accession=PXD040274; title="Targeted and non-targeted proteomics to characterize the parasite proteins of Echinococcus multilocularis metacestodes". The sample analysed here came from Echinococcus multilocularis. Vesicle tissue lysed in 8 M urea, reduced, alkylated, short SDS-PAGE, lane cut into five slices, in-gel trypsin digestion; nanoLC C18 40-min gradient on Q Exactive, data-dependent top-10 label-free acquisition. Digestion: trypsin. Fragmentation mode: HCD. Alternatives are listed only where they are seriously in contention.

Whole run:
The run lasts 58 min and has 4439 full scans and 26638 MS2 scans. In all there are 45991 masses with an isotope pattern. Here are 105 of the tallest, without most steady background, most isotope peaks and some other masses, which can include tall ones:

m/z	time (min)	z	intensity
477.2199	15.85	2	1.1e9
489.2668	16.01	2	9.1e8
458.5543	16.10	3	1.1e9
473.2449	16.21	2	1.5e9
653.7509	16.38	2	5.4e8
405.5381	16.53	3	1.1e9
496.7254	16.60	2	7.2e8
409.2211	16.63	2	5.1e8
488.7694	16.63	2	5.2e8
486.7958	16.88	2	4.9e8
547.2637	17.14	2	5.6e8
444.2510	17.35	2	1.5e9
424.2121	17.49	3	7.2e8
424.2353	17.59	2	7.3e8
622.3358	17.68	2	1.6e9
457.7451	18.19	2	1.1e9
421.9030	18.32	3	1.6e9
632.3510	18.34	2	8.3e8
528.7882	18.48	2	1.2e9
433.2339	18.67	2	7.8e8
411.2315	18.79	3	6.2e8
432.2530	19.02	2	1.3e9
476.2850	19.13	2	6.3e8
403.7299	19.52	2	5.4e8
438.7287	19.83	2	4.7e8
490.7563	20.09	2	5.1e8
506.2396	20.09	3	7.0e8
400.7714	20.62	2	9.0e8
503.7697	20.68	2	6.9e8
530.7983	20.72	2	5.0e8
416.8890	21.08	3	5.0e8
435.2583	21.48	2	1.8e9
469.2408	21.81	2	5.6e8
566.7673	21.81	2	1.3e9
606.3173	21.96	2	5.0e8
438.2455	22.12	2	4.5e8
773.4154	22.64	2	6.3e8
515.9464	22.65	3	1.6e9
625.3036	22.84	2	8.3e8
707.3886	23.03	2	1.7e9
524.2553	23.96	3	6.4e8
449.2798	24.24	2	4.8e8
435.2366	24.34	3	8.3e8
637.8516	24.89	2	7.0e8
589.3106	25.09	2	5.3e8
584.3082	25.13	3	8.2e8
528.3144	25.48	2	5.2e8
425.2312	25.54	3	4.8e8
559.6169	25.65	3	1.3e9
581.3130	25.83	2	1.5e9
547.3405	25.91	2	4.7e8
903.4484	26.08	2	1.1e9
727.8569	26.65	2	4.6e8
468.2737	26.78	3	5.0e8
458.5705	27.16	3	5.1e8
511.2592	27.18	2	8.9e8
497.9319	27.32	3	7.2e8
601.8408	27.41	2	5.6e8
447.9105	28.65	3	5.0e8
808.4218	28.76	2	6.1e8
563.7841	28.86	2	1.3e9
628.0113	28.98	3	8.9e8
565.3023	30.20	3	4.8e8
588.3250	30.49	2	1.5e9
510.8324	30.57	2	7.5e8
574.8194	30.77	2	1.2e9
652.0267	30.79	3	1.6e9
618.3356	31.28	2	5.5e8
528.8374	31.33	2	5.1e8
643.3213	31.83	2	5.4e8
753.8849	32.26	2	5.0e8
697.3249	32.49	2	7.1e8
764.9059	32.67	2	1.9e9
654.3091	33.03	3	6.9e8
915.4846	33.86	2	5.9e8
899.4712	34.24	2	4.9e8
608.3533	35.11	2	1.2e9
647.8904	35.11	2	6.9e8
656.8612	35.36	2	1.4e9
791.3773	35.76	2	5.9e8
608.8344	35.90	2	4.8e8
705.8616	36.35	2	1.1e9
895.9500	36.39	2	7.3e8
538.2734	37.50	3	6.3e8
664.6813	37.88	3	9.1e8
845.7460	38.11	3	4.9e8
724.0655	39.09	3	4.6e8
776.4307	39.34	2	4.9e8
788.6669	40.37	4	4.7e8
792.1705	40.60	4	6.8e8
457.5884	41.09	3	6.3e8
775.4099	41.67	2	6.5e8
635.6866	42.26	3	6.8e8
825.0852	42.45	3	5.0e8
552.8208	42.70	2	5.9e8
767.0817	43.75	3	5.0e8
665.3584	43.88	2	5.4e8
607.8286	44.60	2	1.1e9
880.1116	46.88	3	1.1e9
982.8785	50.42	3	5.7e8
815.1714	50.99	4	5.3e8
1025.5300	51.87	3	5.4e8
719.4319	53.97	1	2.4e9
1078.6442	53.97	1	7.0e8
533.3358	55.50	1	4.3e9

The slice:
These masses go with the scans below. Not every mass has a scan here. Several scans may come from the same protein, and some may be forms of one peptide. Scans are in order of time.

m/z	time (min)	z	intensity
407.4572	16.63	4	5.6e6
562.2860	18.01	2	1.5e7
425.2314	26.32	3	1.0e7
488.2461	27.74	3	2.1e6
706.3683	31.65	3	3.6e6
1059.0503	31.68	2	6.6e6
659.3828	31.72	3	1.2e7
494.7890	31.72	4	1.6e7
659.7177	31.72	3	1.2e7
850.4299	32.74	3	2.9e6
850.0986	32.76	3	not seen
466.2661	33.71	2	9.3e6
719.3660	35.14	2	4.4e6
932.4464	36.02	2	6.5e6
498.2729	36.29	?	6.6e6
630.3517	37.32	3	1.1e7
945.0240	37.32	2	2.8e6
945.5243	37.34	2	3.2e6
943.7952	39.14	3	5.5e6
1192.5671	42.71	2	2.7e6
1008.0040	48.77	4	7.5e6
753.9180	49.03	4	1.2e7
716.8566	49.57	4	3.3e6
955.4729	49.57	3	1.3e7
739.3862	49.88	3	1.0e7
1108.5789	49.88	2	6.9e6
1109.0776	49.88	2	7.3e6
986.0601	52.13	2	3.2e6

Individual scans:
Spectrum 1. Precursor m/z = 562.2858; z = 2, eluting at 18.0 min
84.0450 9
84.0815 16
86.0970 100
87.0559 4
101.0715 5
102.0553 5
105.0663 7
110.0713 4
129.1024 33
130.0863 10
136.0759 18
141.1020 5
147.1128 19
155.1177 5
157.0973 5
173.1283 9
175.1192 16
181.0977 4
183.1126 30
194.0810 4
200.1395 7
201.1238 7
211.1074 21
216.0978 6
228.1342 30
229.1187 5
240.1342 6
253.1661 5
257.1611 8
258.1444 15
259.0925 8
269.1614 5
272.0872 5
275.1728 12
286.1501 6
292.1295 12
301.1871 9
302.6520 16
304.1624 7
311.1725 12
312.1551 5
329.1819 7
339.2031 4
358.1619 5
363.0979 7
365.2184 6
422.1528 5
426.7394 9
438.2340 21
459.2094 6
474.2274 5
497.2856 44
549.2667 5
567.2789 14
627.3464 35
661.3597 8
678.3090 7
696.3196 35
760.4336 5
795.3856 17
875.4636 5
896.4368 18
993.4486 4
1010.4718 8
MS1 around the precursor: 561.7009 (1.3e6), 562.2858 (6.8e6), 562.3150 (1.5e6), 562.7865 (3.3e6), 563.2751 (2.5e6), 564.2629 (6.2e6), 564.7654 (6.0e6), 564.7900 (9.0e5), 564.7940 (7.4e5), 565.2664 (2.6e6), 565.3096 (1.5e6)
Ranking:
#1 LNTVEEYQK, 0.99
Fragment annotation:
ion	m/z
y1	147.1128
y2	275.1728
y3	438.2340
y4	567.2789
y5	696.3196
y6	795.3856
y7	896.4368
y8	1010.4718
b2	228.1342
b3	329.1819
y1-H2O	129.1024
y1-NH3	130.0863
y2-H2O	257.1611
y2-NH3	258.1444
y4-H2O	549.2667
y5-H2O	678.3090
y8-NH3	993.4486
b2-NH3	211.1074
b3-H2O	311.1725
b3-NH3	312.1551
a2	200.1395
a3	301.1871
TV-CO internal	173.1283
TV-H2O internal	183.1126
TV internal	201.1238
NT internal	216.0978
VE internal	229.1187
EE internal	259.0925
YQ internal	292.1295
VEE internal	358.1619
EEY internal	422.1528
TVEE internal	459.2094
E-H2O immonium	84.0450
K-NH3 immonium	84.0815
L/I immonium	86.0970
N immonium	87.0559
Q immonium	101.0715
E immonium	102.0553
Y immonium	136.0759
Likely also present: SC[Carbamidomethyl]DVSLTGQR (2+, m/z 561.76): y1 175.1192, b3 363.0979, y6 661.3597, y7 760.4336, y8 875.4636

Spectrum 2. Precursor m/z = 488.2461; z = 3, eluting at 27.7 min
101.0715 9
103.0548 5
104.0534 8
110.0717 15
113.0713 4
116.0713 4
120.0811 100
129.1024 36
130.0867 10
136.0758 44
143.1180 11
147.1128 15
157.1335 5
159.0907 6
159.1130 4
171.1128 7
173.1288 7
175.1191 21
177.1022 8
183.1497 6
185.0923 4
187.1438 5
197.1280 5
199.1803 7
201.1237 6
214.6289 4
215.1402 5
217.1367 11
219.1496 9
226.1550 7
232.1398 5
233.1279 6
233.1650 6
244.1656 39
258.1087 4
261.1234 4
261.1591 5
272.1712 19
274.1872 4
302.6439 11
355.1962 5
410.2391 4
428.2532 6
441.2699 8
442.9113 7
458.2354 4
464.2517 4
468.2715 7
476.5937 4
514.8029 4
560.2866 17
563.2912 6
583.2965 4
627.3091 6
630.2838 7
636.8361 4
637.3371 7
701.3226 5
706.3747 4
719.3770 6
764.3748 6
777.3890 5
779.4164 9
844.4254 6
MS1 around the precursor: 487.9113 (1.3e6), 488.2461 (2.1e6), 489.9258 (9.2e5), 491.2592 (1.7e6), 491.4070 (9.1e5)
Ranking:
#1 KTFSYAGFGMQPK picked at isotope +1, 0.99
Fragment annotation:
ion	m/z
y1	147.1128
y2	244.1656
y5	560.2866
y7	764.3748
b4	464.2517
b5	627.3091
y1-H2O	129.1024
y1-NH3	130.0867
y2-H2O	226.1550
y3-NH3	355.1962
Q immonium	101.0715
M immonium	104.0534
F immonium	120.0811
Y immonium	136.0758

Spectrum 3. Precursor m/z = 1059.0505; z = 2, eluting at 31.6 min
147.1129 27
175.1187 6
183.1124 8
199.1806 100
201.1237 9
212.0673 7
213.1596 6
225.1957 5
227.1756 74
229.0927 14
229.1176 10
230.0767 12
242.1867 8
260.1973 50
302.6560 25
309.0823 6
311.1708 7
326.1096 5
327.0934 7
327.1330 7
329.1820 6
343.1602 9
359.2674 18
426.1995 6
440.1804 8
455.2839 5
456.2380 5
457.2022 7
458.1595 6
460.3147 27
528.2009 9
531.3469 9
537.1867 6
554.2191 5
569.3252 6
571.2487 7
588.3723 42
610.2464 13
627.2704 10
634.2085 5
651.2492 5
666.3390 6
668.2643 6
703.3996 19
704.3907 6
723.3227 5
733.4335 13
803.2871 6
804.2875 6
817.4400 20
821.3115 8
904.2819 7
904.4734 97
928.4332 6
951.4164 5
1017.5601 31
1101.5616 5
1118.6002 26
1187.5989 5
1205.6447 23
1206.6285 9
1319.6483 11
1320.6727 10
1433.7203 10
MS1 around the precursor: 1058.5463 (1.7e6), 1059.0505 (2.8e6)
Ranking:
#1 LILDNNNNSTISNDGATVLK picked at isotope +1, 0.98
Fragment annotation:
ion	m/z
y1	147.1129
y2	260.1973
y3	359.2674
y4	460.3147
y5	531.3469
y6	588.3723
y7	703.3996
y8	817.4400
y9	904.4734
y10	1017.5601
y11	1118.6002
y12	1205.6447
y14	1433.7203
b2	227.1756
b4	455.2839
b5	569.3252
y2-H2O	242.1867
y11-NH3	1101.5616
b6-NH3	666.3390
a2	199.1806
IS-H2O internal	183.1124
IS internal	201.1237
VL internal	213.1596
NN internal	229.0927
LD internal	229.1176
DN internal	230.0767
GATV internal	329.1820
LDN internal	343.1602
LDNN internal	457.2022

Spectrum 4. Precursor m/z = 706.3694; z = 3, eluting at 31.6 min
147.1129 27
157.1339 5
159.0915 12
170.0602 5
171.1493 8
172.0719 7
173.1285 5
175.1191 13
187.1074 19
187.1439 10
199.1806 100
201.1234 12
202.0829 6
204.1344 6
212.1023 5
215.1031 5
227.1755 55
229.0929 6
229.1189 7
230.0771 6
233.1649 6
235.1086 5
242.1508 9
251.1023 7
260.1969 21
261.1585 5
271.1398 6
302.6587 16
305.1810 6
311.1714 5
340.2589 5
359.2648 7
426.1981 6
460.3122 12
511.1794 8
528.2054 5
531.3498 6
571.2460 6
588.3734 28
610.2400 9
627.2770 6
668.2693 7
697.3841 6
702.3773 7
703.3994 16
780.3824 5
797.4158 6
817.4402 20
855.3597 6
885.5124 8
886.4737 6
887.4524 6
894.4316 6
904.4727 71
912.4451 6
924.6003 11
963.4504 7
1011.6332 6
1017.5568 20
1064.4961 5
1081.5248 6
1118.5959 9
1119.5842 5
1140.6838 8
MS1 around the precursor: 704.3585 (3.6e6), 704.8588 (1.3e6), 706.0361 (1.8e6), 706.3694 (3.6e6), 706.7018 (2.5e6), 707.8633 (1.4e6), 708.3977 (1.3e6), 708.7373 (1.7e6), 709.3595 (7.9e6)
Ranking:
#1 LILDNNNNSTISNDGATVLK picked at isotope +1, 0.99
Fragment annotation:
ion	m/z
y1	147.1129
y2	260.1969
y3	359.2648
y4	460.3122
y5	531.3498
y6	588.3734
y7	703.3994
y8	817.4402
y9	904.4727
y10	1017.5568
y11	1118.5959
b2	227.1755
b3	340.2589
b7	797.4158
y9-NH3	887.4524
b7-NH3	780.3824
b8-NH3	894.4316
b10-H2O	1081.5248
a2	199.1806
IS-CO internal	173.1285
IS internal	201.1234
NS internal	202.0829
NN internal	229.0929
LD internal	229.1189
DN internal	230.0771

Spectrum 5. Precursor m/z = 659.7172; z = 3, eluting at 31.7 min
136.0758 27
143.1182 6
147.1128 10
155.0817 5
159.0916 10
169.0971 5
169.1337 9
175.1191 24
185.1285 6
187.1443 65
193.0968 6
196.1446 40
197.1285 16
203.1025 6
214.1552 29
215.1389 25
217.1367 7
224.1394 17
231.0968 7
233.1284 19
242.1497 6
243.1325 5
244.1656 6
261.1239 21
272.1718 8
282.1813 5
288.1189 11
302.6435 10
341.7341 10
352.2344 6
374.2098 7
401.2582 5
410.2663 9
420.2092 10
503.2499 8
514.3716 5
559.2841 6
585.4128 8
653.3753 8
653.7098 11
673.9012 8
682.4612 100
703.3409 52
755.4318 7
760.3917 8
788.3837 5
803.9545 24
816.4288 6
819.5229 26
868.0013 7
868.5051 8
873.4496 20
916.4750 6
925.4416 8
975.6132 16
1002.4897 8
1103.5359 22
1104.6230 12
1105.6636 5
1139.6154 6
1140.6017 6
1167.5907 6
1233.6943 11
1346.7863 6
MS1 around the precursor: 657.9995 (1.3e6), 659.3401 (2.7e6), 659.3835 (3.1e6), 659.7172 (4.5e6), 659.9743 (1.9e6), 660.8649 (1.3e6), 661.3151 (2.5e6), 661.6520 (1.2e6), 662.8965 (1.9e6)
Ranking:
#1 QIKPYLEEGVHPAIIIR picked at isotope +1, 0.99
Fragment annotation:
ion	m/z
y1	175.1191
y4	514.3716
y5	585.4128
y6	682.4612
y6 2+	341.7341
y7	819.5229
y7 2+	410.2663
y9	975.6132
y11	1233.6943
y12	1346.7863
y12 2+	673.9012
y13 2+	755.4318
y14 2+	803.9545
y15 2+	868.0013
b2	242.1497
b2-H2O	224.1394
b3-H2O	352.2344
b10-H2O	1139.6154
b10-NH3	1140.6017
a2	214.1552
precursor-H2O 3+	653.3753
precursor-NH3 3+	653.7098
PA internal	169.0971
AI internal	185.1285
LE-CO internal	215.1389
PY-CO internal	233.1284
LE internal	243.1325
PY internal	261.1239
PAI internal	282.1813
PYL internal	374.2098
PYLE internal	503.2499
Y immonium	136.0758
y15 2+ isotope	868.5051

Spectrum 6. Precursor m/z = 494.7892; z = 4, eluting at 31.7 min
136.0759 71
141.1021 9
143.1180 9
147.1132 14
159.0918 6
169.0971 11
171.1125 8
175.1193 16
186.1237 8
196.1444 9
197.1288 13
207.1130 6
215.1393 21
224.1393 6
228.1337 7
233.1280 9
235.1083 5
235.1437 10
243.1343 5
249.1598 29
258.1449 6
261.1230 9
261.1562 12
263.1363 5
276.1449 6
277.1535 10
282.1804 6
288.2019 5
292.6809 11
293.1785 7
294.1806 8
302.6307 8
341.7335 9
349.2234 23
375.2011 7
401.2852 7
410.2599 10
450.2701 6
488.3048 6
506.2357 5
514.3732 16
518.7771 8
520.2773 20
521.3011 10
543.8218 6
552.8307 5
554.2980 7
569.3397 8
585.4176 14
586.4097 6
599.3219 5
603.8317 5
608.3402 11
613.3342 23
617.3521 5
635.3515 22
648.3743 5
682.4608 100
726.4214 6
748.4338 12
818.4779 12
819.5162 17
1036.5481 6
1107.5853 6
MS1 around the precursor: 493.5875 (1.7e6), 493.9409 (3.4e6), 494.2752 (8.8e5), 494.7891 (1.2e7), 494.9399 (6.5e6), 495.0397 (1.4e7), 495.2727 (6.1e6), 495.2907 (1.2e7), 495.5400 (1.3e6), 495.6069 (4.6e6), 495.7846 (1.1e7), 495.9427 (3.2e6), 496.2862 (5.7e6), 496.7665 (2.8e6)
Ranking:
#1 QIKPYLEEGVHPAIIIR, 0.99
Fragment annotation:
ion	m/z
y1	175.1193
y2	288.2019
y3	401.2852
y4	514.3732
y5	585.4176
y6	682.4608
y6 2+	341.7335
y7	819.5162
y7 2+	410.2599
y9 2+	488.3048
y10 2+	552.8307
y11 2+	617.3521
y10-H2O 2+	543.8218
y11-H2O 2+	608.3402
b2-H2O	224.1393
b4-NH3	450.2701
b5-NH3	613.3342
b6-NH3	726.4214
PA-CO internal	141.1021
PA internal	169.0971
LE-CO internal	215.1393
PY-CO internal	233.1280
LE internal	243.1343
PY internal	261.1230
PAI internal	282.1804
Y immonium	136.0759
Likely also present: LYVASMGLKPEFK (3+, m/z 494.94): y1 147.1132, b2 277.1535, y2 294.1806, y4 520.2773, y5 648.3743, y7 818.4779, y9 1036.5481, y10 1107.5853

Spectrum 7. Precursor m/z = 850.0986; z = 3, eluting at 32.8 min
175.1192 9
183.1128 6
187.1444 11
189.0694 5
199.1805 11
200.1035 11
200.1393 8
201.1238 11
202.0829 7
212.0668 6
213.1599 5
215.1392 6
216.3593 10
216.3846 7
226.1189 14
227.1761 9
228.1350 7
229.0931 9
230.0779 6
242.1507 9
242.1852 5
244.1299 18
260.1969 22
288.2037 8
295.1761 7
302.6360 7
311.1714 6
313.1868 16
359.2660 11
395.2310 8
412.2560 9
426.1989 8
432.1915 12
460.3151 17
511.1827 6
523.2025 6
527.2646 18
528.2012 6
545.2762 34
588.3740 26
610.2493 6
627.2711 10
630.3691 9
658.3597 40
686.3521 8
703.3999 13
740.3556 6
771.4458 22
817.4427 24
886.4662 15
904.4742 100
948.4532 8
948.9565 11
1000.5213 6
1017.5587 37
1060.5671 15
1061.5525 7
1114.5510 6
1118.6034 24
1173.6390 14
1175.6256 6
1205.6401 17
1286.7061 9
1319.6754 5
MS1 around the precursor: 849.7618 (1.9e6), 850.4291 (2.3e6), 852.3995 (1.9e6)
Ranking:
#1 GMDKLILDNNNNSTISNDGATVLK picked at isotope +1, 0.98
Fragment annotation:
ion	m/z
y2	260.1969
y3	359.2660
y4	460.3151
y6	588.3740
y7	703.3999
y8	817.4427
y9	904.4742
y10	1017.5587
y11	1118.6034
y12	1205.6401
y13	1319.6754
b2	189.0694
b4	432.1915
b5	545.2762
b6	658.3597
b7	771.4458
b8	886.4662
b9	1000.5213
b10	1114.5510
y2-H2O	242.1852
b5-H2O	527.2646
a6	630.3691
IS-H2O internal	183.1128
TI-CO internal	187.1444
LI-CO internal	199.1805
IS internal	201.1238
NS internal	202.0829
VL internal	213.1599
TI internal	215.1392
LI internal	227.1761
NN internal	229.0931
DN internal	230.0779
DK internal	244.1299

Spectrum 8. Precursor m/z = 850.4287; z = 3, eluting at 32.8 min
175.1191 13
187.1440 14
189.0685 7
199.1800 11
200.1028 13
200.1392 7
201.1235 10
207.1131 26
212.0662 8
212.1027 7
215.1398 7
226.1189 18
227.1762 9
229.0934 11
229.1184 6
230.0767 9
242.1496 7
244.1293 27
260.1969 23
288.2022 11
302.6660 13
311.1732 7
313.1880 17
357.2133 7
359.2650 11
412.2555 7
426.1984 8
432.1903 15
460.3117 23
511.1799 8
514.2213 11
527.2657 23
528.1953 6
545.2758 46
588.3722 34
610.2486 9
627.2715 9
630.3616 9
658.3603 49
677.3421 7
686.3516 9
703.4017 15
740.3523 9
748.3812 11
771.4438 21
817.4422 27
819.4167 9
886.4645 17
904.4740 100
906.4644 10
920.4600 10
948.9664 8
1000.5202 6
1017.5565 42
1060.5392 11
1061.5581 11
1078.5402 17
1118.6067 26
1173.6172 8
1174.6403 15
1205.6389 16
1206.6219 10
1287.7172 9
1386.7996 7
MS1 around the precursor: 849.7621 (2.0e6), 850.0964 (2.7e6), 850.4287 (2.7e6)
Ranking:
#1 GMDKLILDNNNNSTISNDGATVLK picked at isotope +2, 0.60
#2 GMDKLILDNNN[Deamidated]NSTISNDGATVLK picked at isotope +1, 0.15
#3 GMDKLILDNN[Deamidated]NNSTISNDGATVLK picked at isotope +1, 0.10
#4 GMDKLILDNNNN[Deamidated]STISNDGATVLK picked at isotope +1, 0.10
Fragment annotation (top candidate):
ion	m/z
y2	260.1969
y3	359.2650
y4	460.3117
y6	588.3722
y7	703.4017
y8	817.4422
y9	904.4740
y10	1017.5565
y11	1118.6067
y12	1205.6389
b2	189.0685
b4	432.1903
b5	545.2758
b6	658.3603
b7	771.4438
b8	886.4645
b9	1000.5202
b5-H2O	527.2657
a6	630.3616
TI-CO internal	187.1440
LI-CO internal	199.1800
IS internal	201.1235
TI internal	215.1398
LI internal	227.1762
NN internal	229.0934
LD internal	229.1184
DN internal	230.0767
DK internal	244.1293
DKL internal	357.2133

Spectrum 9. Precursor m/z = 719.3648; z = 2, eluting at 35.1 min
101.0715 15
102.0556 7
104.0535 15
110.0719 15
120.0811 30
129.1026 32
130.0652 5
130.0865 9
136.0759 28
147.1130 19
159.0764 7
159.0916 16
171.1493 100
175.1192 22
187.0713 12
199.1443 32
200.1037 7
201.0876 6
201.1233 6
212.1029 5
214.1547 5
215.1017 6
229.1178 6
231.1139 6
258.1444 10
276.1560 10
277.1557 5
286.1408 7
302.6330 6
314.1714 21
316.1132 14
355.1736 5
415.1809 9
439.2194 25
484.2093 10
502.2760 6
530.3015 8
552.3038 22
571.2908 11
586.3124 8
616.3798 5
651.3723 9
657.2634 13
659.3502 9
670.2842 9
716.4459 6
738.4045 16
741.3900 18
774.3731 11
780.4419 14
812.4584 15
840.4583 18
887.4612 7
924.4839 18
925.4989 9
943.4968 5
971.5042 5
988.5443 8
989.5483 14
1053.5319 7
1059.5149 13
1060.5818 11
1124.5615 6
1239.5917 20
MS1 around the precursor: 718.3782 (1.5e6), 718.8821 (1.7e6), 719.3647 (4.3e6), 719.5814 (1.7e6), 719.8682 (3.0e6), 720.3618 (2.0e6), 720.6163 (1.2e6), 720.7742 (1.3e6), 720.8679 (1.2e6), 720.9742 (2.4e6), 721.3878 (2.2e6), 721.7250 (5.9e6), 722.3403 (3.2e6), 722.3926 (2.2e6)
Ranking:
#1 VVDAEWSVLYEK, 0.99
Fragment annotation:
ion	m/z
y1	147.1130
y2	276.1560
y3	439.2194
y4	552.3038
y5	651.3723
y6	738.4045
y7	924.4839
y8	1053.5319
y9	1124.5615
y10	1239.5917
b2	199.1443
b3	314.1714
y1-H2O	129.1026
y1-NH3	130.0865
y2-H2O	258.1444
a2	171.1493
DA-CO internal	159.0764
DA internal	187.0713
AE internal	201.0876
VD internal	215.1017
LY internal	277.1557
VDA internal	286.1408
DAE internal	316.1132
VDAE internal	415.1809
E immonium	102.0556
Y immonium	136.0759
W immonium	159.0916

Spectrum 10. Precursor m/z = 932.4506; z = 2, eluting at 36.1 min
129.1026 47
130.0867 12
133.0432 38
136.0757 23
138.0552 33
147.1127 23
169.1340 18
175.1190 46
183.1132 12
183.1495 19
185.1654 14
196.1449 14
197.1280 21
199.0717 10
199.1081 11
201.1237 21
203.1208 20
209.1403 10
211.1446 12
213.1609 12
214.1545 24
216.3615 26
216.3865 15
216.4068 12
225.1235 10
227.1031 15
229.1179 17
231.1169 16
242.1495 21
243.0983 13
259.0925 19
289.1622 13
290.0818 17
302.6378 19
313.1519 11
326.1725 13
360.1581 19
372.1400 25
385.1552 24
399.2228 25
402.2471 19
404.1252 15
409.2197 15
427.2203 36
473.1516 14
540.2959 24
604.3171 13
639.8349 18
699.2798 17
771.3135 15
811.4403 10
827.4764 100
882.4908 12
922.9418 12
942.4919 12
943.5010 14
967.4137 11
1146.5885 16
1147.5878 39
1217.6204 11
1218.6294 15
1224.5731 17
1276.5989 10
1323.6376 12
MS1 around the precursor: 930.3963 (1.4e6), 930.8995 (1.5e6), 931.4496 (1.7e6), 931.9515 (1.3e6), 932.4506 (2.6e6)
Ranking:
#1 QLC[Carbamidomethyl]ENAGFDPTNILNR picked at isotope +2, 0.99
Fragment annotation:
ion	m/z
y1	175.1190
y2	289.1622
y3	402.2471
y7	827.4764
y8	942.4919
y10	1146.5885
y11	1217.6204
b2	242.1495
b2-NH3	225.1235
b3-NH3	385.1552
b6-NH3	699.2798
a2	214.1545
precursor-NH3 2+	922.9418
PTN internal	313.1519
FDP internal	360.1581
C[Carbamidomethyl]EN internal	404.1252
C(cam) immonium	133.0432
y8 isotope	943.5010
y10 isotope	1147.5878
y11 isotope	1218.6294

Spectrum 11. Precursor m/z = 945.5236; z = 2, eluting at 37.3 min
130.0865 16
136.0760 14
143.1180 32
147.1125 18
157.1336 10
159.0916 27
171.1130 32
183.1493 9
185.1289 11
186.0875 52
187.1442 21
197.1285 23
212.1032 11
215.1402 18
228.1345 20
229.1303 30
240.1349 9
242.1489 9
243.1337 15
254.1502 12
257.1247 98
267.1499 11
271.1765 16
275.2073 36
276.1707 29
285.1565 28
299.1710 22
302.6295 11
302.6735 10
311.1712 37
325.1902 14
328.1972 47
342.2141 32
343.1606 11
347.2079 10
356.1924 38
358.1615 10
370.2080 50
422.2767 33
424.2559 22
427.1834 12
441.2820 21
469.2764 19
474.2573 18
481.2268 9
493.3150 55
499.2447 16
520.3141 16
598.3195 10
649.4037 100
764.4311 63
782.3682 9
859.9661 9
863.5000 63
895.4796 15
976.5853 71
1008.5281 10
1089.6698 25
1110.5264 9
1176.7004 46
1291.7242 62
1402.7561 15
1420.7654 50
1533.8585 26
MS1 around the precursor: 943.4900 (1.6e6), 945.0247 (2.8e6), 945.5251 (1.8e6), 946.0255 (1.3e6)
Ranking:
#1 VAGGALEDSLLVDGVAFKK picked at isotope +1, 0.99
Fragment annotation:
ion	m/z
y1	147.1125
y2	275.2073
y3	422.2767
y4	493.3150
y6	649.4037
y7	764.4311
y8	863.5000
y9	976.5853
y10	1089.6698
y11	1176.7004
y12	1291.7242
y13	1420.7654
y14	1533.8585
y17 2+	859.9661
y18 2+	895.4796
b2	171.1130
b3	228.1345
b4	285.1565
b5	356.1924
b6	469.2764
b7	598.3195
y1-NH3	130.0865
y13-H2O	1402.7561
b4-H2O	267.1499
b9-H2O	782.3682
b11-H2O	1008.5281
a2	143.1180
a5	328.1972
a6	441.2820
AL-CO internal	157.1336
AL internal	185.1289
AGG internal	186.0875
LE-CO internal	215.1402
GAL internal	242.1489
LE internal	243.1337
AGGA internal	257.1247
FK internal	276.1707
GGAL internal	299.1710
DGVA internal	343.1606
AFK internal	347.2079
LED internal	358.1615

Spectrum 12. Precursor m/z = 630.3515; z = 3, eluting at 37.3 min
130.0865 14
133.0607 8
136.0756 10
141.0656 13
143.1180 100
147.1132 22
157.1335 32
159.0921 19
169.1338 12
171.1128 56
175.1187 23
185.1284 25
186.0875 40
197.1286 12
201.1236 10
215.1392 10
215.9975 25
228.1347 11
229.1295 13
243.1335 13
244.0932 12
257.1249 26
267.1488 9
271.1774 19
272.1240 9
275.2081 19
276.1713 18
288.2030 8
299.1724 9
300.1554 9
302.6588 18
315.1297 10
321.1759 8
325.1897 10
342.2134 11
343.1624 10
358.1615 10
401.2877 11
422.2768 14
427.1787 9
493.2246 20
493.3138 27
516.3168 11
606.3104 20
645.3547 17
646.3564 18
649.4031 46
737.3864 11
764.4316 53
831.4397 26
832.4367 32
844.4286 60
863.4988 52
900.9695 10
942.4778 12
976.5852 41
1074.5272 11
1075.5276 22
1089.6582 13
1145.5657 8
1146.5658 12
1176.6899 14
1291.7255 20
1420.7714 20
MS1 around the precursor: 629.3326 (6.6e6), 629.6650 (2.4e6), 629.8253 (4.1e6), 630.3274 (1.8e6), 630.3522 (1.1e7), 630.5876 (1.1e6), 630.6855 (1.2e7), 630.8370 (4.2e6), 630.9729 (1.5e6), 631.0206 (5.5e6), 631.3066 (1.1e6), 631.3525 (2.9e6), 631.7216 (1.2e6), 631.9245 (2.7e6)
Ranking:
#1 VAGGALEDSLLVDGVAFKK, 0.99
Fragment annotation:
ion	m/z
y1	147.1132
y2	275.2081
y3	422.2768
y4	493.3138
y6	649.4031
y7	764.4316
y8	863.4988
y9	976.5852
y10	1089.6582
y11	1176.6899
y12	1291.7255
y13	1420.7714
b2	171.1128
b3	228.1347
y1-NH3	130.0865
b4-H2O	267.1488
a2	143.1180
AL-CO internal	157.1335
AL internal	185.1284
AGG internal	186.0875
SL internal	201.1236
LE-CO internal	215.1392
LE internal	243.1335
AGGA internal	257.1249
VDG internal	272.1240
FK internal	276.1713
GGAL internal	299.1724
DGVA internal	343.1624
LED internal	358.1615

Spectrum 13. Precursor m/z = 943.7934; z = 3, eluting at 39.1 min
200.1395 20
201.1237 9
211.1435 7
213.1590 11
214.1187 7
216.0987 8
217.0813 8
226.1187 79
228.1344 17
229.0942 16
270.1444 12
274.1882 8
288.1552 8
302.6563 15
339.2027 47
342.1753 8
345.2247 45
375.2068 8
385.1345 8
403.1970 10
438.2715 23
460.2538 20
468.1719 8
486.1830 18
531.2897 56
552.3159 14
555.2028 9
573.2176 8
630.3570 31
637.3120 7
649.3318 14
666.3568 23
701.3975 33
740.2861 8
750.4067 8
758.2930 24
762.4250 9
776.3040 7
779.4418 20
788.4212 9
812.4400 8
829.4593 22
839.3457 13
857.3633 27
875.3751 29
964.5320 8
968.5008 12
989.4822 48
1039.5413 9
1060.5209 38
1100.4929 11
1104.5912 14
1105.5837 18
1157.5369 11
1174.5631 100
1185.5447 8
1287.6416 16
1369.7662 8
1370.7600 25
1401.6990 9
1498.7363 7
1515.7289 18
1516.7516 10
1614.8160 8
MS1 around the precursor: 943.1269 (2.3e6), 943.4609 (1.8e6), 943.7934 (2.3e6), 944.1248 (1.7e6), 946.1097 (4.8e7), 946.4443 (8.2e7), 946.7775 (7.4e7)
Ranking:
#1 EGTDTSQGVPQIVNNINAC[Carbamidomethyl]QAVADAVR picked at isotope +2, 0.98
Fragment annotation:
ion	m/z
y2	274.1882
y3	345.2247
y4	460.2538
y5	531.2897
y6	630.3570
y7	701.3975
y8	829.4593
y9	989.4822
y10	1060.5209
y11	1174.5631
y12	1287.6416
y13	1401.6990
y14	1515.7289
y15	1614.8160
b8	776.3040
b9	875.3751
b11	1100.4929
y8-NH3	812.4400
y11-NH3	1157.5369
y14-NH3	1498.7363
y18-NH3 2+	968.5008
b4-H2O	385.1345
b5-H2O	486.1830
b6-H2O	573.2176
b8-H2O	758.2930
b9-H2O	857.3633
NI-CO internal	200.1395
IV internal	213.1590
VN internal	214.1187
SQ internal	216.0987
TD internal	217.0813
PQ internal	226.1187
NI internal	228.1344
NN internal	229.0942
PQI internal	339.2027
NNI internal	342.1753
VPQI internal	438.2715
PQIVN internal	552.3159
PQIVNN internal	666.3568

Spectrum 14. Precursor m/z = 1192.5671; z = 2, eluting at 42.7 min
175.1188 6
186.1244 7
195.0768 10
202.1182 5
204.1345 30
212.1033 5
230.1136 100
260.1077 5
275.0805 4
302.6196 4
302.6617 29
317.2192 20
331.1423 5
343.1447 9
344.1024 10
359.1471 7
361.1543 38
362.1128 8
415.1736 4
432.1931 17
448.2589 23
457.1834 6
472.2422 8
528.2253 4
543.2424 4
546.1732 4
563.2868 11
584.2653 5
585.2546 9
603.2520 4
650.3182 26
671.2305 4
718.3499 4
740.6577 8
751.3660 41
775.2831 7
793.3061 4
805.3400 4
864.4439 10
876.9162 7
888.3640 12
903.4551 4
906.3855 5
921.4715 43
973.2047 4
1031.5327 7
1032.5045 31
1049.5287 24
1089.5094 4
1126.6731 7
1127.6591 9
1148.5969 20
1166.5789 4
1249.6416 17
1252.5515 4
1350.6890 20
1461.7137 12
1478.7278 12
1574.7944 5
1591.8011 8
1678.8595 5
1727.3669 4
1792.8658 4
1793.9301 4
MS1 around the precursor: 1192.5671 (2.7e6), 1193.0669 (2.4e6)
Ranking:
#1 TQMAC[Carbamidomethyl]GGSIQTTVQGLTSDMLGK, 0.99
Fragment annotation:
ion	m/z
y2	204.1345
y3	317.2192
y4	448.2589
y5	563.2868
y6	650.3182
y7	751.3660
y8	864.4439
y9	921.4715
y10	1049.5287
y11	1148.5969
y12	1249.6416
y13	1350.6890
y16	1678.8595
b2	230.1136
b3	361.1543
b4	432.1931
b9	906.3855
y2-H2O	186.1244
y9-H2O	903.4551
y10-NH3	1032.5045
y14-NH3	1461.7137
b2-H2O	212.1033
b3-H2O	343.1447
b8-H2O	775.2831
b9-H2O	888.3640
a2	202.1182
QM internal	260.1077
C[Carbamidomethyl]GG internal	275.0805
QMA internal	331.1423
C[Carbamidomethyl]GGS internal	362.1128

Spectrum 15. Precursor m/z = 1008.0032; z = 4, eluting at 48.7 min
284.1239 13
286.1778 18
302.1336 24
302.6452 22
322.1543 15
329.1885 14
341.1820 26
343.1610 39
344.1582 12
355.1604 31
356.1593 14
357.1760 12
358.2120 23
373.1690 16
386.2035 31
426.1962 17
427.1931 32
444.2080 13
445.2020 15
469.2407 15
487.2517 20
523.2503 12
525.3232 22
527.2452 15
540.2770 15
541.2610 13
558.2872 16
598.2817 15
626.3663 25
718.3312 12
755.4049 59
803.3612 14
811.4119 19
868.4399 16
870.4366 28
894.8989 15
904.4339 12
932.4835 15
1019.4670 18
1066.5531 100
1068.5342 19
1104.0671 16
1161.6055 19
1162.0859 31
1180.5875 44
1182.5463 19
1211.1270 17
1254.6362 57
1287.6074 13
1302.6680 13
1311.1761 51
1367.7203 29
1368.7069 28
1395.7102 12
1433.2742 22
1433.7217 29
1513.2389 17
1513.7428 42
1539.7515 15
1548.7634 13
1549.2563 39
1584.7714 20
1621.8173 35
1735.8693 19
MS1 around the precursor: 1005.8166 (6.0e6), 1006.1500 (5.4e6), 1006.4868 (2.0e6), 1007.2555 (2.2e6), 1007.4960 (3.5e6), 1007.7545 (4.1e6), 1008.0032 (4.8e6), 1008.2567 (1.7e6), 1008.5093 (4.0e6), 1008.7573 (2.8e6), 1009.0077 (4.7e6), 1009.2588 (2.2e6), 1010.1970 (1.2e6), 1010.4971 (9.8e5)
Ranking:
#1 SNAITAATEAAC[Carbamidomethyl]MILSVDETIKNPESKNPVDETPVGPR picked at isotope +3, 0.99
Fragment annotation:
ion	m/z
y3	329.1885
y5	525.3232
y6	626.3663
y7	755.4049
y8	870.4366
y10	1066.5531
y11	1180.5875
y13	1395.7102
y15	1621.8173
y15 2+	811.4119
y16	1735.8693
y16 2+	868.4399
y17 2+	932.4835
y20 2+	1104.0671
y22 2+	1211.1270
y23 2+	1254.6362
y24 2+	1311.1761
y25 2+	1367.7203
y27 2+	1513.2389
y28 2+	1548.7634
b4	386.2035
b5	487.2517
b6	558.2872
y24-NH3 2+	1302.6680
y28-H2O 2+	1539.7515
b5-H2O	469.2407
b6-H2O	540.2770
b6-NH3	541.2610
ATE-H2O internal	284.1239
AIT internal	286.1778
ATE internal	302.1336
AATE internal	373.1690
NPVD internal	426.1962
y27 2+ isotope	1513.7428
y28 2+ isotope	1549.2563

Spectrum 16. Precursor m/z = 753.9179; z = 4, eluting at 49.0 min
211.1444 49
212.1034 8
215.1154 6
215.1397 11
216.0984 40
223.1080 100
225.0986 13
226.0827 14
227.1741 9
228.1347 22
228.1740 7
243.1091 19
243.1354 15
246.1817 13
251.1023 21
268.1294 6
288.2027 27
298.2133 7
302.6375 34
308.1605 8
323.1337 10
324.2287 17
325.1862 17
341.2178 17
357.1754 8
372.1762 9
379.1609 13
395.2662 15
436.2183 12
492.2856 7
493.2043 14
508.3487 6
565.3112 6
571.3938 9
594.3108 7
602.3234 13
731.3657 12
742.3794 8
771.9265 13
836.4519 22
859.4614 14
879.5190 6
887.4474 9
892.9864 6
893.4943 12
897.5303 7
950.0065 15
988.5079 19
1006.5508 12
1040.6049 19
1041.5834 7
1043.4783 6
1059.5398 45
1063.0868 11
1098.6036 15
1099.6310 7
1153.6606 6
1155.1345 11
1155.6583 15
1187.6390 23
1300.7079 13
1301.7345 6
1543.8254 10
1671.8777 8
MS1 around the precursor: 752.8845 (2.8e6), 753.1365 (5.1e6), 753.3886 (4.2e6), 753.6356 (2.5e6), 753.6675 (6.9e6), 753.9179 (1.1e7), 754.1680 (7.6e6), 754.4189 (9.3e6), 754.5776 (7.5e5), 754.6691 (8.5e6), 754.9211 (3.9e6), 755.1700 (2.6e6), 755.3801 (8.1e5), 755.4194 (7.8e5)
Ranking:
#1 SYQNPLIALLNIELELKAEKENAEIR picked at isotope +1, 0.99
Fragment annotation:
ion	m/z
y2	288.2027
y5	602.3234
y6	731.3657
y7	859.4614
y8	988.5079
y9	1059.5398
y10	1187.6390
y10 2+	594.3108
y11	1300.7079
y13 2+	771.9265
y14	1671.8777
y14 2+	836.4519
y15 2+	892.9864
y16 2+	950.0065
y17 2+	1006.5508
y18 2+	1063.0868
y19 2+	1098.6036
y20 2+	1155.1345
b2	251.1023
b3	379.1609
b4	493.2043
b8	887.4474
y6-H2O 2+	357.1754
a2	223.1080
PL internal	211.1444
NP internal	212.1034
QN-CO internal	215.1154
IE-CO internal	215.1397
LI internal	227.1741
LN internal	228.1347
QN internal	243.1091
IE internal	243.1354
LIA internal	298.2133
PLI internal	324.2287
NPL internal	325.1862
LLN internal	341.2178
ELE internal	372.1762
PLIA internal	395.2662
PLIAL internal	508.3487
y15 2+ isotope	893.4943

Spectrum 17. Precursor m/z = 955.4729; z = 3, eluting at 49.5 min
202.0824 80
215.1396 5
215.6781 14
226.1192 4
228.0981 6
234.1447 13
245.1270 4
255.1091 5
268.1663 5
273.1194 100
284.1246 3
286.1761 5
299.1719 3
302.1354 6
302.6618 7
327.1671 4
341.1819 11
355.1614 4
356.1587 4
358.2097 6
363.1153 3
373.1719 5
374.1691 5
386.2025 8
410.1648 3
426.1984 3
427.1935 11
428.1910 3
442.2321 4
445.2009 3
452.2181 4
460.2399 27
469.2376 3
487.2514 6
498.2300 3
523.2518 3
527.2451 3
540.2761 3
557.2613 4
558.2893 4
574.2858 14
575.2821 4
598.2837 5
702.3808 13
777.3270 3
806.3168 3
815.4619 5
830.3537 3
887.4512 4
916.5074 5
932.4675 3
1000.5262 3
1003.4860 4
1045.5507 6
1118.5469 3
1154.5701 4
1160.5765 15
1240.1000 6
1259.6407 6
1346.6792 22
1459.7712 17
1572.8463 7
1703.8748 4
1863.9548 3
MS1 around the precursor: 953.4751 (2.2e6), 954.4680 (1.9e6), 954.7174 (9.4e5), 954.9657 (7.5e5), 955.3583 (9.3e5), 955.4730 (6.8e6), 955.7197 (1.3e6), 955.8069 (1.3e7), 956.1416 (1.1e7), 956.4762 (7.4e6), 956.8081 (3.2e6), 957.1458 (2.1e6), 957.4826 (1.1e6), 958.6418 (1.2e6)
Ranking:
#1 SNAITAATEAAC[Carbamidomethyl]MILSVDETIKNPESK, 0.99
Fragment annotation:
ion	m/z
y2	234.1447
y4	460.2399
y5	574.2858
y6	702.3808
y7	815.4619
y8	916.5074
y9	1045.5507
y10	1160.5765
y11	1259.6407
y12	1346.6792
y13	1459.7712
y14	1572.8463
y15	1703.8748
y16 2+	932.4675
y20 2+	1118.5469
y23 2+	1240.1000
b2	202.0824
b3	273.1194
b4	386.2025
b5	487.2514
b6	558.2893
y4-H2O	442.2321
y5-NH3	557.2613
b3-H2O	255.1091
b5-H2O	469.2376
b6-H2O	540.2761
a3	245.1270
a4	358.2097
IT internal	215.1396
AIT-H2O internal	268.1663
ATE-H2O internal	284.1246
AIT internal	286.1761
NAI internal	299.1719
ATE internal	302.1354
AC[Carbamidomethyl]M internal	363.1153
AATE internal	373.1719

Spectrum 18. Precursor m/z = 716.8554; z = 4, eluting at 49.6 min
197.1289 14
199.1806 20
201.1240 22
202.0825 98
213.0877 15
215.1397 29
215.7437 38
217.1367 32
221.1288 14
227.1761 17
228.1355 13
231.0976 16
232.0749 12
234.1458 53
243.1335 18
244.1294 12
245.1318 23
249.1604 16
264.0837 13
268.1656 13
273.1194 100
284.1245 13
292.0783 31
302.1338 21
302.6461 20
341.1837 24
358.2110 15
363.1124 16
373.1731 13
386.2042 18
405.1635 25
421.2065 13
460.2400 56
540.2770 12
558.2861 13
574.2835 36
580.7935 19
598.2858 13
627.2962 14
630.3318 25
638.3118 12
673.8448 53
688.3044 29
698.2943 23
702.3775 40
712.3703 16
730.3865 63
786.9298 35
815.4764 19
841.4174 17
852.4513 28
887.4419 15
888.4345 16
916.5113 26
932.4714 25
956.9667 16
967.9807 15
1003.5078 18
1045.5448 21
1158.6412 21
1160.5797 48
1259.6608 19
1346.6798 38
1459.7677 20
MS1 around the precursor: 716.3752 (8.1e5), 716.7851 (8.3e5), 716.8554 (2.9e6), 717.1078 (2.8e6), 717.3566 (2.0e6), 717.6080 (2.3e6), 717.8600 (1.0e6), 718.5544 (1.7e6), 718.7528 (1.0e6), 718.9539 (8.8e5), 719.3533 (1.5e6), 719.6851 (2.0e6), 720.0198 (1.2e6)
The same neutral mass as scan 17, in a different charge state and at about the same time. Recurring here: scan 17's y6, y8, y9, y10, y11, y12, y13 and y16 2+.
Ranking:
#1 SNAITAATEAAC[Carbamidomethyl]MILSVDETIKNPESK, 0.99
Fragment annotation:
ion	m/z
y2	234.1458
y4	460.2400
y5	574.2835
y6	702.3775
y8	916.5113
y9	1045.5448
y10	1160.5797
y10 2+	580.7935
y11	1259.6608
y11 2+	630.3318
y12	1346.6798
y12 2+	673.8448
y13	1459.7677
y14 2+	786.9298
y15 2+	852.4513
y16 2+	932.4714
y17 2+	967.9807
y18 2+	1003.5078
b2	202.0825
b3	273.1194
b4	386.2042
b6	558.2861
b6-H2O	540.2770
b8-H2O	712.3703
b9-H2O	841.4174
a4	358.2110
IT-H2O internal	197.1289
IL-CO internal	199.1806
LS internal	201.1240
TE-H2O internal	213.0877
IT internal	215.1397
MI-CO internal	217.1367
IL internal	227.1761
TE internal	231.0976
AC[Carbamidomethyl] internal	232.0749
TAA internal	244.1294
MI internal	245.1318
C[Carbamidomethyl]M-CO internal	264.0837
ATE-H2O internal	284.1245
C[Carbamidomethyl]M internal	292.0783
ATE internal	302.1338
AATE internal	373.1731
C[Carbamidomethyl]MI internal	405.1635

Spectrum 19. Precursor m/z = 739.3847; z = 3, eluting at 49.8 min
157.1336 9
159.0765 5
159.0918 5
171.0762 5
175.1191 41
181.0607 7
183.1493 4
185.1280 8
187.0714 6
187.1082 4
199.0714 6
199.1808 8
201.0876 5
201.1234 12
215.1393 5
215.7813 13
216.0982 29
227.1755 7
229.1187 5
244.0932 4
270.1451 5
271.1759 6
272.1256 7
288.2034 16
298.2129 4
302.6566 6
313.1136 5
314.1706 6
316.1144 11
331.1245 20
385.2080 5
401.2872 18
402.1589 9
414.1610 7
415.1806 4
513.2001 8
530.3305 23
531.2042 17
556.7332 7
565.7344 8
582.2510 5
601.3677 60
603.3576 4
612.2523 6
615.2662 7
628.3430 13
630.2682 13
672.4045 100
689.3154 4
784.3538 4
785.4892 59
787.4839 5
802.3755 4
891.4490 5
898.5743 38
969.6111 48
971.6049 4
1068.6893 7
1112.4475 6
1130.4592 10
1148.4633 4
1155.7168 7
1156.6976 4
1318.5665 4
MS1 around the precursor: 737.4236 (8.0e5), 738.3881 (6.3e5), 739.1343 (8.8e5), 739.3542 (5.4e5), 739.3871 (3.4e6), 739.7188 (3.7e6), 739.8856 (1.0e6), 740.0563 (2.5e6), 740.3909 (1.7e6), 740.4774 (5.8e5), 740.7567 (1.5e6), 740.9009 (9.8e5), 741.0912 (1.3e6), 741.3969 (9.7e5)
Ranking:
#1 SQDAEVGDGTTSVALLAAELLR, 0.99
Fragment annotation:
ion	m/z
y1	175.1191
y2	288.2034
y3	401.2872
y4	530.3305
y5	601.3677
y6	672.4045
y7	785.4892
y8	898.5743
y9	969.6111
y11	1155.7168
b2	216.0982
b3	331.1245
b4	402.1589
b5	531.2042
b6	630.2682
b12	1148.4633
b14	1318.5665
y2-NH3	271.1759
b2-NH3	199.0714
b3-H2O	313.1136
b5-H2O	513.2001
b12-H2O	1130.4592
AL-CO internal	157.1336
GT internal	159.0765
AL internal	185.1280
DA internal	187.0714
SV internal	187.1082
LL-CO internal	199.1808
AE internal	201.0876
EV-CO internal	201.1234
LL internal	227.1755
EV internal	229.1187
QD internal	244.0932
VGD internal	272.1256
ALL internal	298.2129
AEL internal	314.1706
DAE internal	316.1144
LAAE internal	385.2080
DAEV internal	415.1806

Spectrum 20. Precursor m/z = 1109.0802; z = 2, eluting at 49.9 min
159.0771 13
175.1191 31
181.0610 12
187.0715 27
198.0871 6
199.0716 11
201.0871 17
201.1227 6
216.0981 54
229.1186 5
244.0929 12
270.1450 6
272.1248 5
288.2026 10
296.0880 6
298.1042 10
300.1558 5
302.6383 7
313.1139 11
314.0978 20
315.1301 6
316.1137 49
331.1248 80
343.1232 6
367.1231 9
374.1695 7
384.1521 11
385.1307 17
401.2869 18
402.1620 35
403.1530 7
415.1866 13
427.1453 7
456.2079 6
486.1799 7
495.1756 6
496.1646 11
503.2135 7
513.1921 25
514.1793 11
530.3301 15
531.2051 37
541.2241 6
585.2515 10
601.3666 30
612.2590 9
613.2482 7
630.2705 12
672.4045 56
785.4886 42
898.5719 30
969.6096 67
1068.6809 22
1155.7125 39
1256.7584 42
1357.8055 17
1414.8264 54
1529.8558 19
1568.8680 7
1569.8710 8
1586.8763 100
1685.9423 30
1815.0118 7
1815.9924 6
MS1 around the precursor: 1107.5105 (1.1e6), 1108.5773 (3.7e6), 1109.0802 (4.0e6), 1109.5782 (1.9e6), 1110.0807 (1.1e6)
Ranking:
#1 SQDAEVGDGTTSVALLAAELLR picked at isotope +1, 0.99
Fragment annotation:
ion	m/z
y1	175.1191
y2	288.2026
y3	401.2869
y4	530.3301
y5	601.3666
y6	672.4045
y7	785.4886
y8	898.5719
y9	969.6096
y10	1068.6809
y11	1155.7125
y12	1256.7584
y13	1357.8055
y14	1414.8264
y15	1529.8558
y16	1586.8763
y17	1685.9423
b2	216.0981
b3	331.1248
b4	402.1620
b5	531.2051
b6	630.2705
y16-H2O	1568.8680
b2-H2O	198.0871
b2-NH3	199.0716
b3-H2O	313.1139
b3-NH3	314.0978
b4-H2O	384.1521
b5-H2O	513.1921
b5-NH3	514.1793
b6-H2O	612.2590
b6-NH3	613.2482
a4	374.1695
a5	503.2135
GT internal	159.0771
DA internal	187.0715
AE internal	201.0871
EV-CO internal	201.1227
EV internal	229.1186
QD internal	244.0929
VGD internal	272.1248
DAE-H2O internal	298.1042
AEV internal	300.1558
QDA internal	315.1301
DAE internal	316.1137
y16-H2O isotope	1569.8710

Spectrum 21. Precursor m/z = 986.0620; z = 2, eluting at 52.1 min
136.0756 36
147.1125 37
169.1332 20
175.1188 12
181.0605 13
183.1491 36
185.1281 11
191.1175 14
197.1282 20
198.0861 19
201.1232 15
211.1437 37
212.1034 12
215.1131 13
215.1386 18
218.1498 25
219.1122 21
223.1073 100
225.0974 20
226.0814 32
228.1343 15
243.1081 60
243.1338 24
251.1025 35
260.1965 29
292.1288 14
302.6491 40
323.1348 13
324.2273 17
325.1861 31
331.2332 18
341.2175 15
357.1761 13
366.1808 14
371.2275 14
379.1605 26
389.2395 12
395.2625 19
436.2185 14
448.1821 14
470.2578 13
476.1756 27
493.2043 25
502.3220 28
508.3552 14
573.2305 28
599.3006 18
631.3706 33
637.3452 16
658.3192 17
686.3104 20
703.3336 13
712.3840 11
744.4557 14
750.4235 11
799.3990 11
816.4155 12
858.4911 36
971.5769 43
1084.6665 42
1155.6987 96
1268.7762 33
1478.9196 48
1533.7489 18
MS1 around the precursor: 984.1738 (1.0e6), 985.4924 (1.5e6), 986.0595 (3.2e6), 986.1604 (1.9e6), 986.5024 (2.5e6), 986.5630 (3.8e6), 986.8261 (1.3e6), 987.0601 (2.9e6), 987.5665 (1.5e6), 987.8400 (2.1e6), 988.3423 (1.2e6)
Ranking:
#1 SYQNPLIALLNIELELK, 0.99
Fragment annotation:
ion	m/z
y1	147.1125
y2	260.1965
y3	389.2395
y4	502.3220
y5	631.3706
y6	744.4557
y7	858.4911
y8	971.5769
y9	1084.6665
y10	1155.6987
y11	1268.7762
y13	1478.9196
b2	251.1025
b3	379.1605
b4	493.2043
b6	703.3336
y3-H2O	371.2275
b4-NH3	476.1756
b5-NH3	573.2305
b6-NH3	686.3104
b7-NH3	799.3990
a2	223.1073
PL-CO internal	183.1491
IA internal	185.1281
PL internal	211.1437
NP internal	212.1034
QN-CO internal	215.1131
IE-CO internal	215.1386
LN internal	228.1343
QN internal	243.1081
IE internal	243.1338
YQ internal	292.1288
PLI internal	324.2273
NPL internal	325.1861
LLN internal	341.2175
NIE internal	357.1761
PLIA internal	395.2625
LNIE internal	470.2578
Y immonium	136.0756

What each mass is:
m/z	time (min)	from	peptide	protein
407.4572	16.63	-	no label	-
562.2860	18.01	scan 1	LNTVEEYQK	T-complex protein 1 subunit eta (A0A068Y841)
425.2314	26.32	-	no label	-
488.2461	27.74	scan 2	KTFSYAGFGMQPK picked at isotope +1	T-complex protein 1 subunit eta (A0A068Y841)
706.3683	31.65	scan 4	LILDNNNNSTISNDGATVLK picked at isotope +1	T-complex protein 1 subunit eta (A0A068Y841)
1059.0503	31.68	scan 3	LILDNNNNSTISNDGATVLK picked at isotope +1	T-complex protein 1 subunit eta (A0A068Y841)
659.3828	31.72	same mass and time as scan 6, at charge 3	QIKPYLEEGVHPAIIIR	T-complex protein 1 subunit eta (A0A068Y841)
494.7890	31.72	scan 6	QIKPYLEEGVHPAIIIR	T-complex protein 1 subunit eta (A0A068Y841)
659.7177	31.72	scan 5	QIKPYLEEGVHPAIIIR picked at isotope +1	T-complex protein 1 subunit eta (A0A068Y841)
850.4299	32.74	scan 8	GMDKLILDNNNNSTISNDGATVLK picked at isotope +2 (uncertain)	T-complex protein 1 subunit eta (A0A068Y841)
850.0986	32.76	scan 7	GMDKLILDNNNNSTISNDGATVLK picked at isotope +1	T-complex protein 1 subunit eta (A0A068Y841)
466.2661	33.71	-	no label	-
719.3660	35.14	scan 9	VVDAEWSVLYEK	T-complex protein 1 subunit eta (A0A068Y841)
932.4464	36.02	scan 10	QLC[Carbamidomethyl]ENAGFDPTNILNR picked at isotope +2	T-complex protein 1 subunit eta (A0A068Y841)
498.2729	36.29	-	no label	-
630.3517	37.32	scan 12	VAGGALEDSLLVDGVAFKK	T-complex protein 1 subunit eta (A0A068Y841)
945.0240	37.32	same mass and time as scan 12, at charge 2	VAGGALEDSLLVDGVAFKK	T-complex protein 1 subunit eta (A0A068Y841)
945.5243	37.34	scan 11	VAGGALEDSLLVDGVAFKK picked at isotope +1	T-complex protein 1 subunit eta (A0A068Y841)
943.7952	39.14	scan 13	EGTDTSQGVPQIVNNINAC[Carbamidomethyl]QAVADAVR picked at isotope +2	T-complex protein 1 subunit eta (A0A068Y841)
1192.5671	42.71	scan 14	TQMAC[Carbamidomethyl]GGSIQTTVQGLTSDMLGK	T-complex protein 1 subunit eta (A0A068Y841)
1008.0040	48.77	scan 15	SNAITAATEAAC[Carbamidomethyl]MILSVDETIKNPESKNPVDETPVGPR picked at isotope +3	T-complex protein 1 subunit eta (A0A068Y841)
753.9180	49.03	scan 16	SYQNPLIALLNIELELKAEKENAEIR picked at isotope +1	T-complex protein 1 subunit eta (A0A068Y841)
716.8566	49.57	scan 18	SNAITAATEAAC[Carbamidomethyl]MILSVDETIKNPESK	T-complex protein 1 subunit eta (A0A068Y841)
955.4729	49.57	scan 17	SNAITAATEAAC[Carbamidomethyl]MILSVDETIKNPESK	T-complex protein 1 subunit eta (A0A068Y841)
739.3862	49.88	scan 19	SQDAEVGDGTTSVALLAAELLR	T-complex protein 1 subunit eta (A0A068Y841)
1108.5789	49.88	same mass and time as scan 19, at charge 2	SQDAEVGDGTTSVALLAAELLR	T-complex protein 1 subunit eta (A0A068Y841)
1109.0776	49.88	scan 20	SQDAEVGDGTTSVALLAAELLR picked at isotope +1	T-complex protein 1 subunit eta (A0A068Y841)
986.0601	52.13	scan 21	SYQNPLIALLNIELELK	T-complex protein 1 subunit eta (A0A068Y841)

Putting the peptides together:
- Scans 1, 2, 3, 4, 5, 6, 7, 8, 9, 10, 11, 12, 13, 14, 15, 16, 17, 18, 19, 20 and 21: 15 peptides of T-complex protein 1 subunit eta (EmuJ_000576700, A0A068Y841). These scans cover residues 11-37, 44-67, 85-123, 200-277, 322-344, 448-463 and 500-537 of its 550 residues.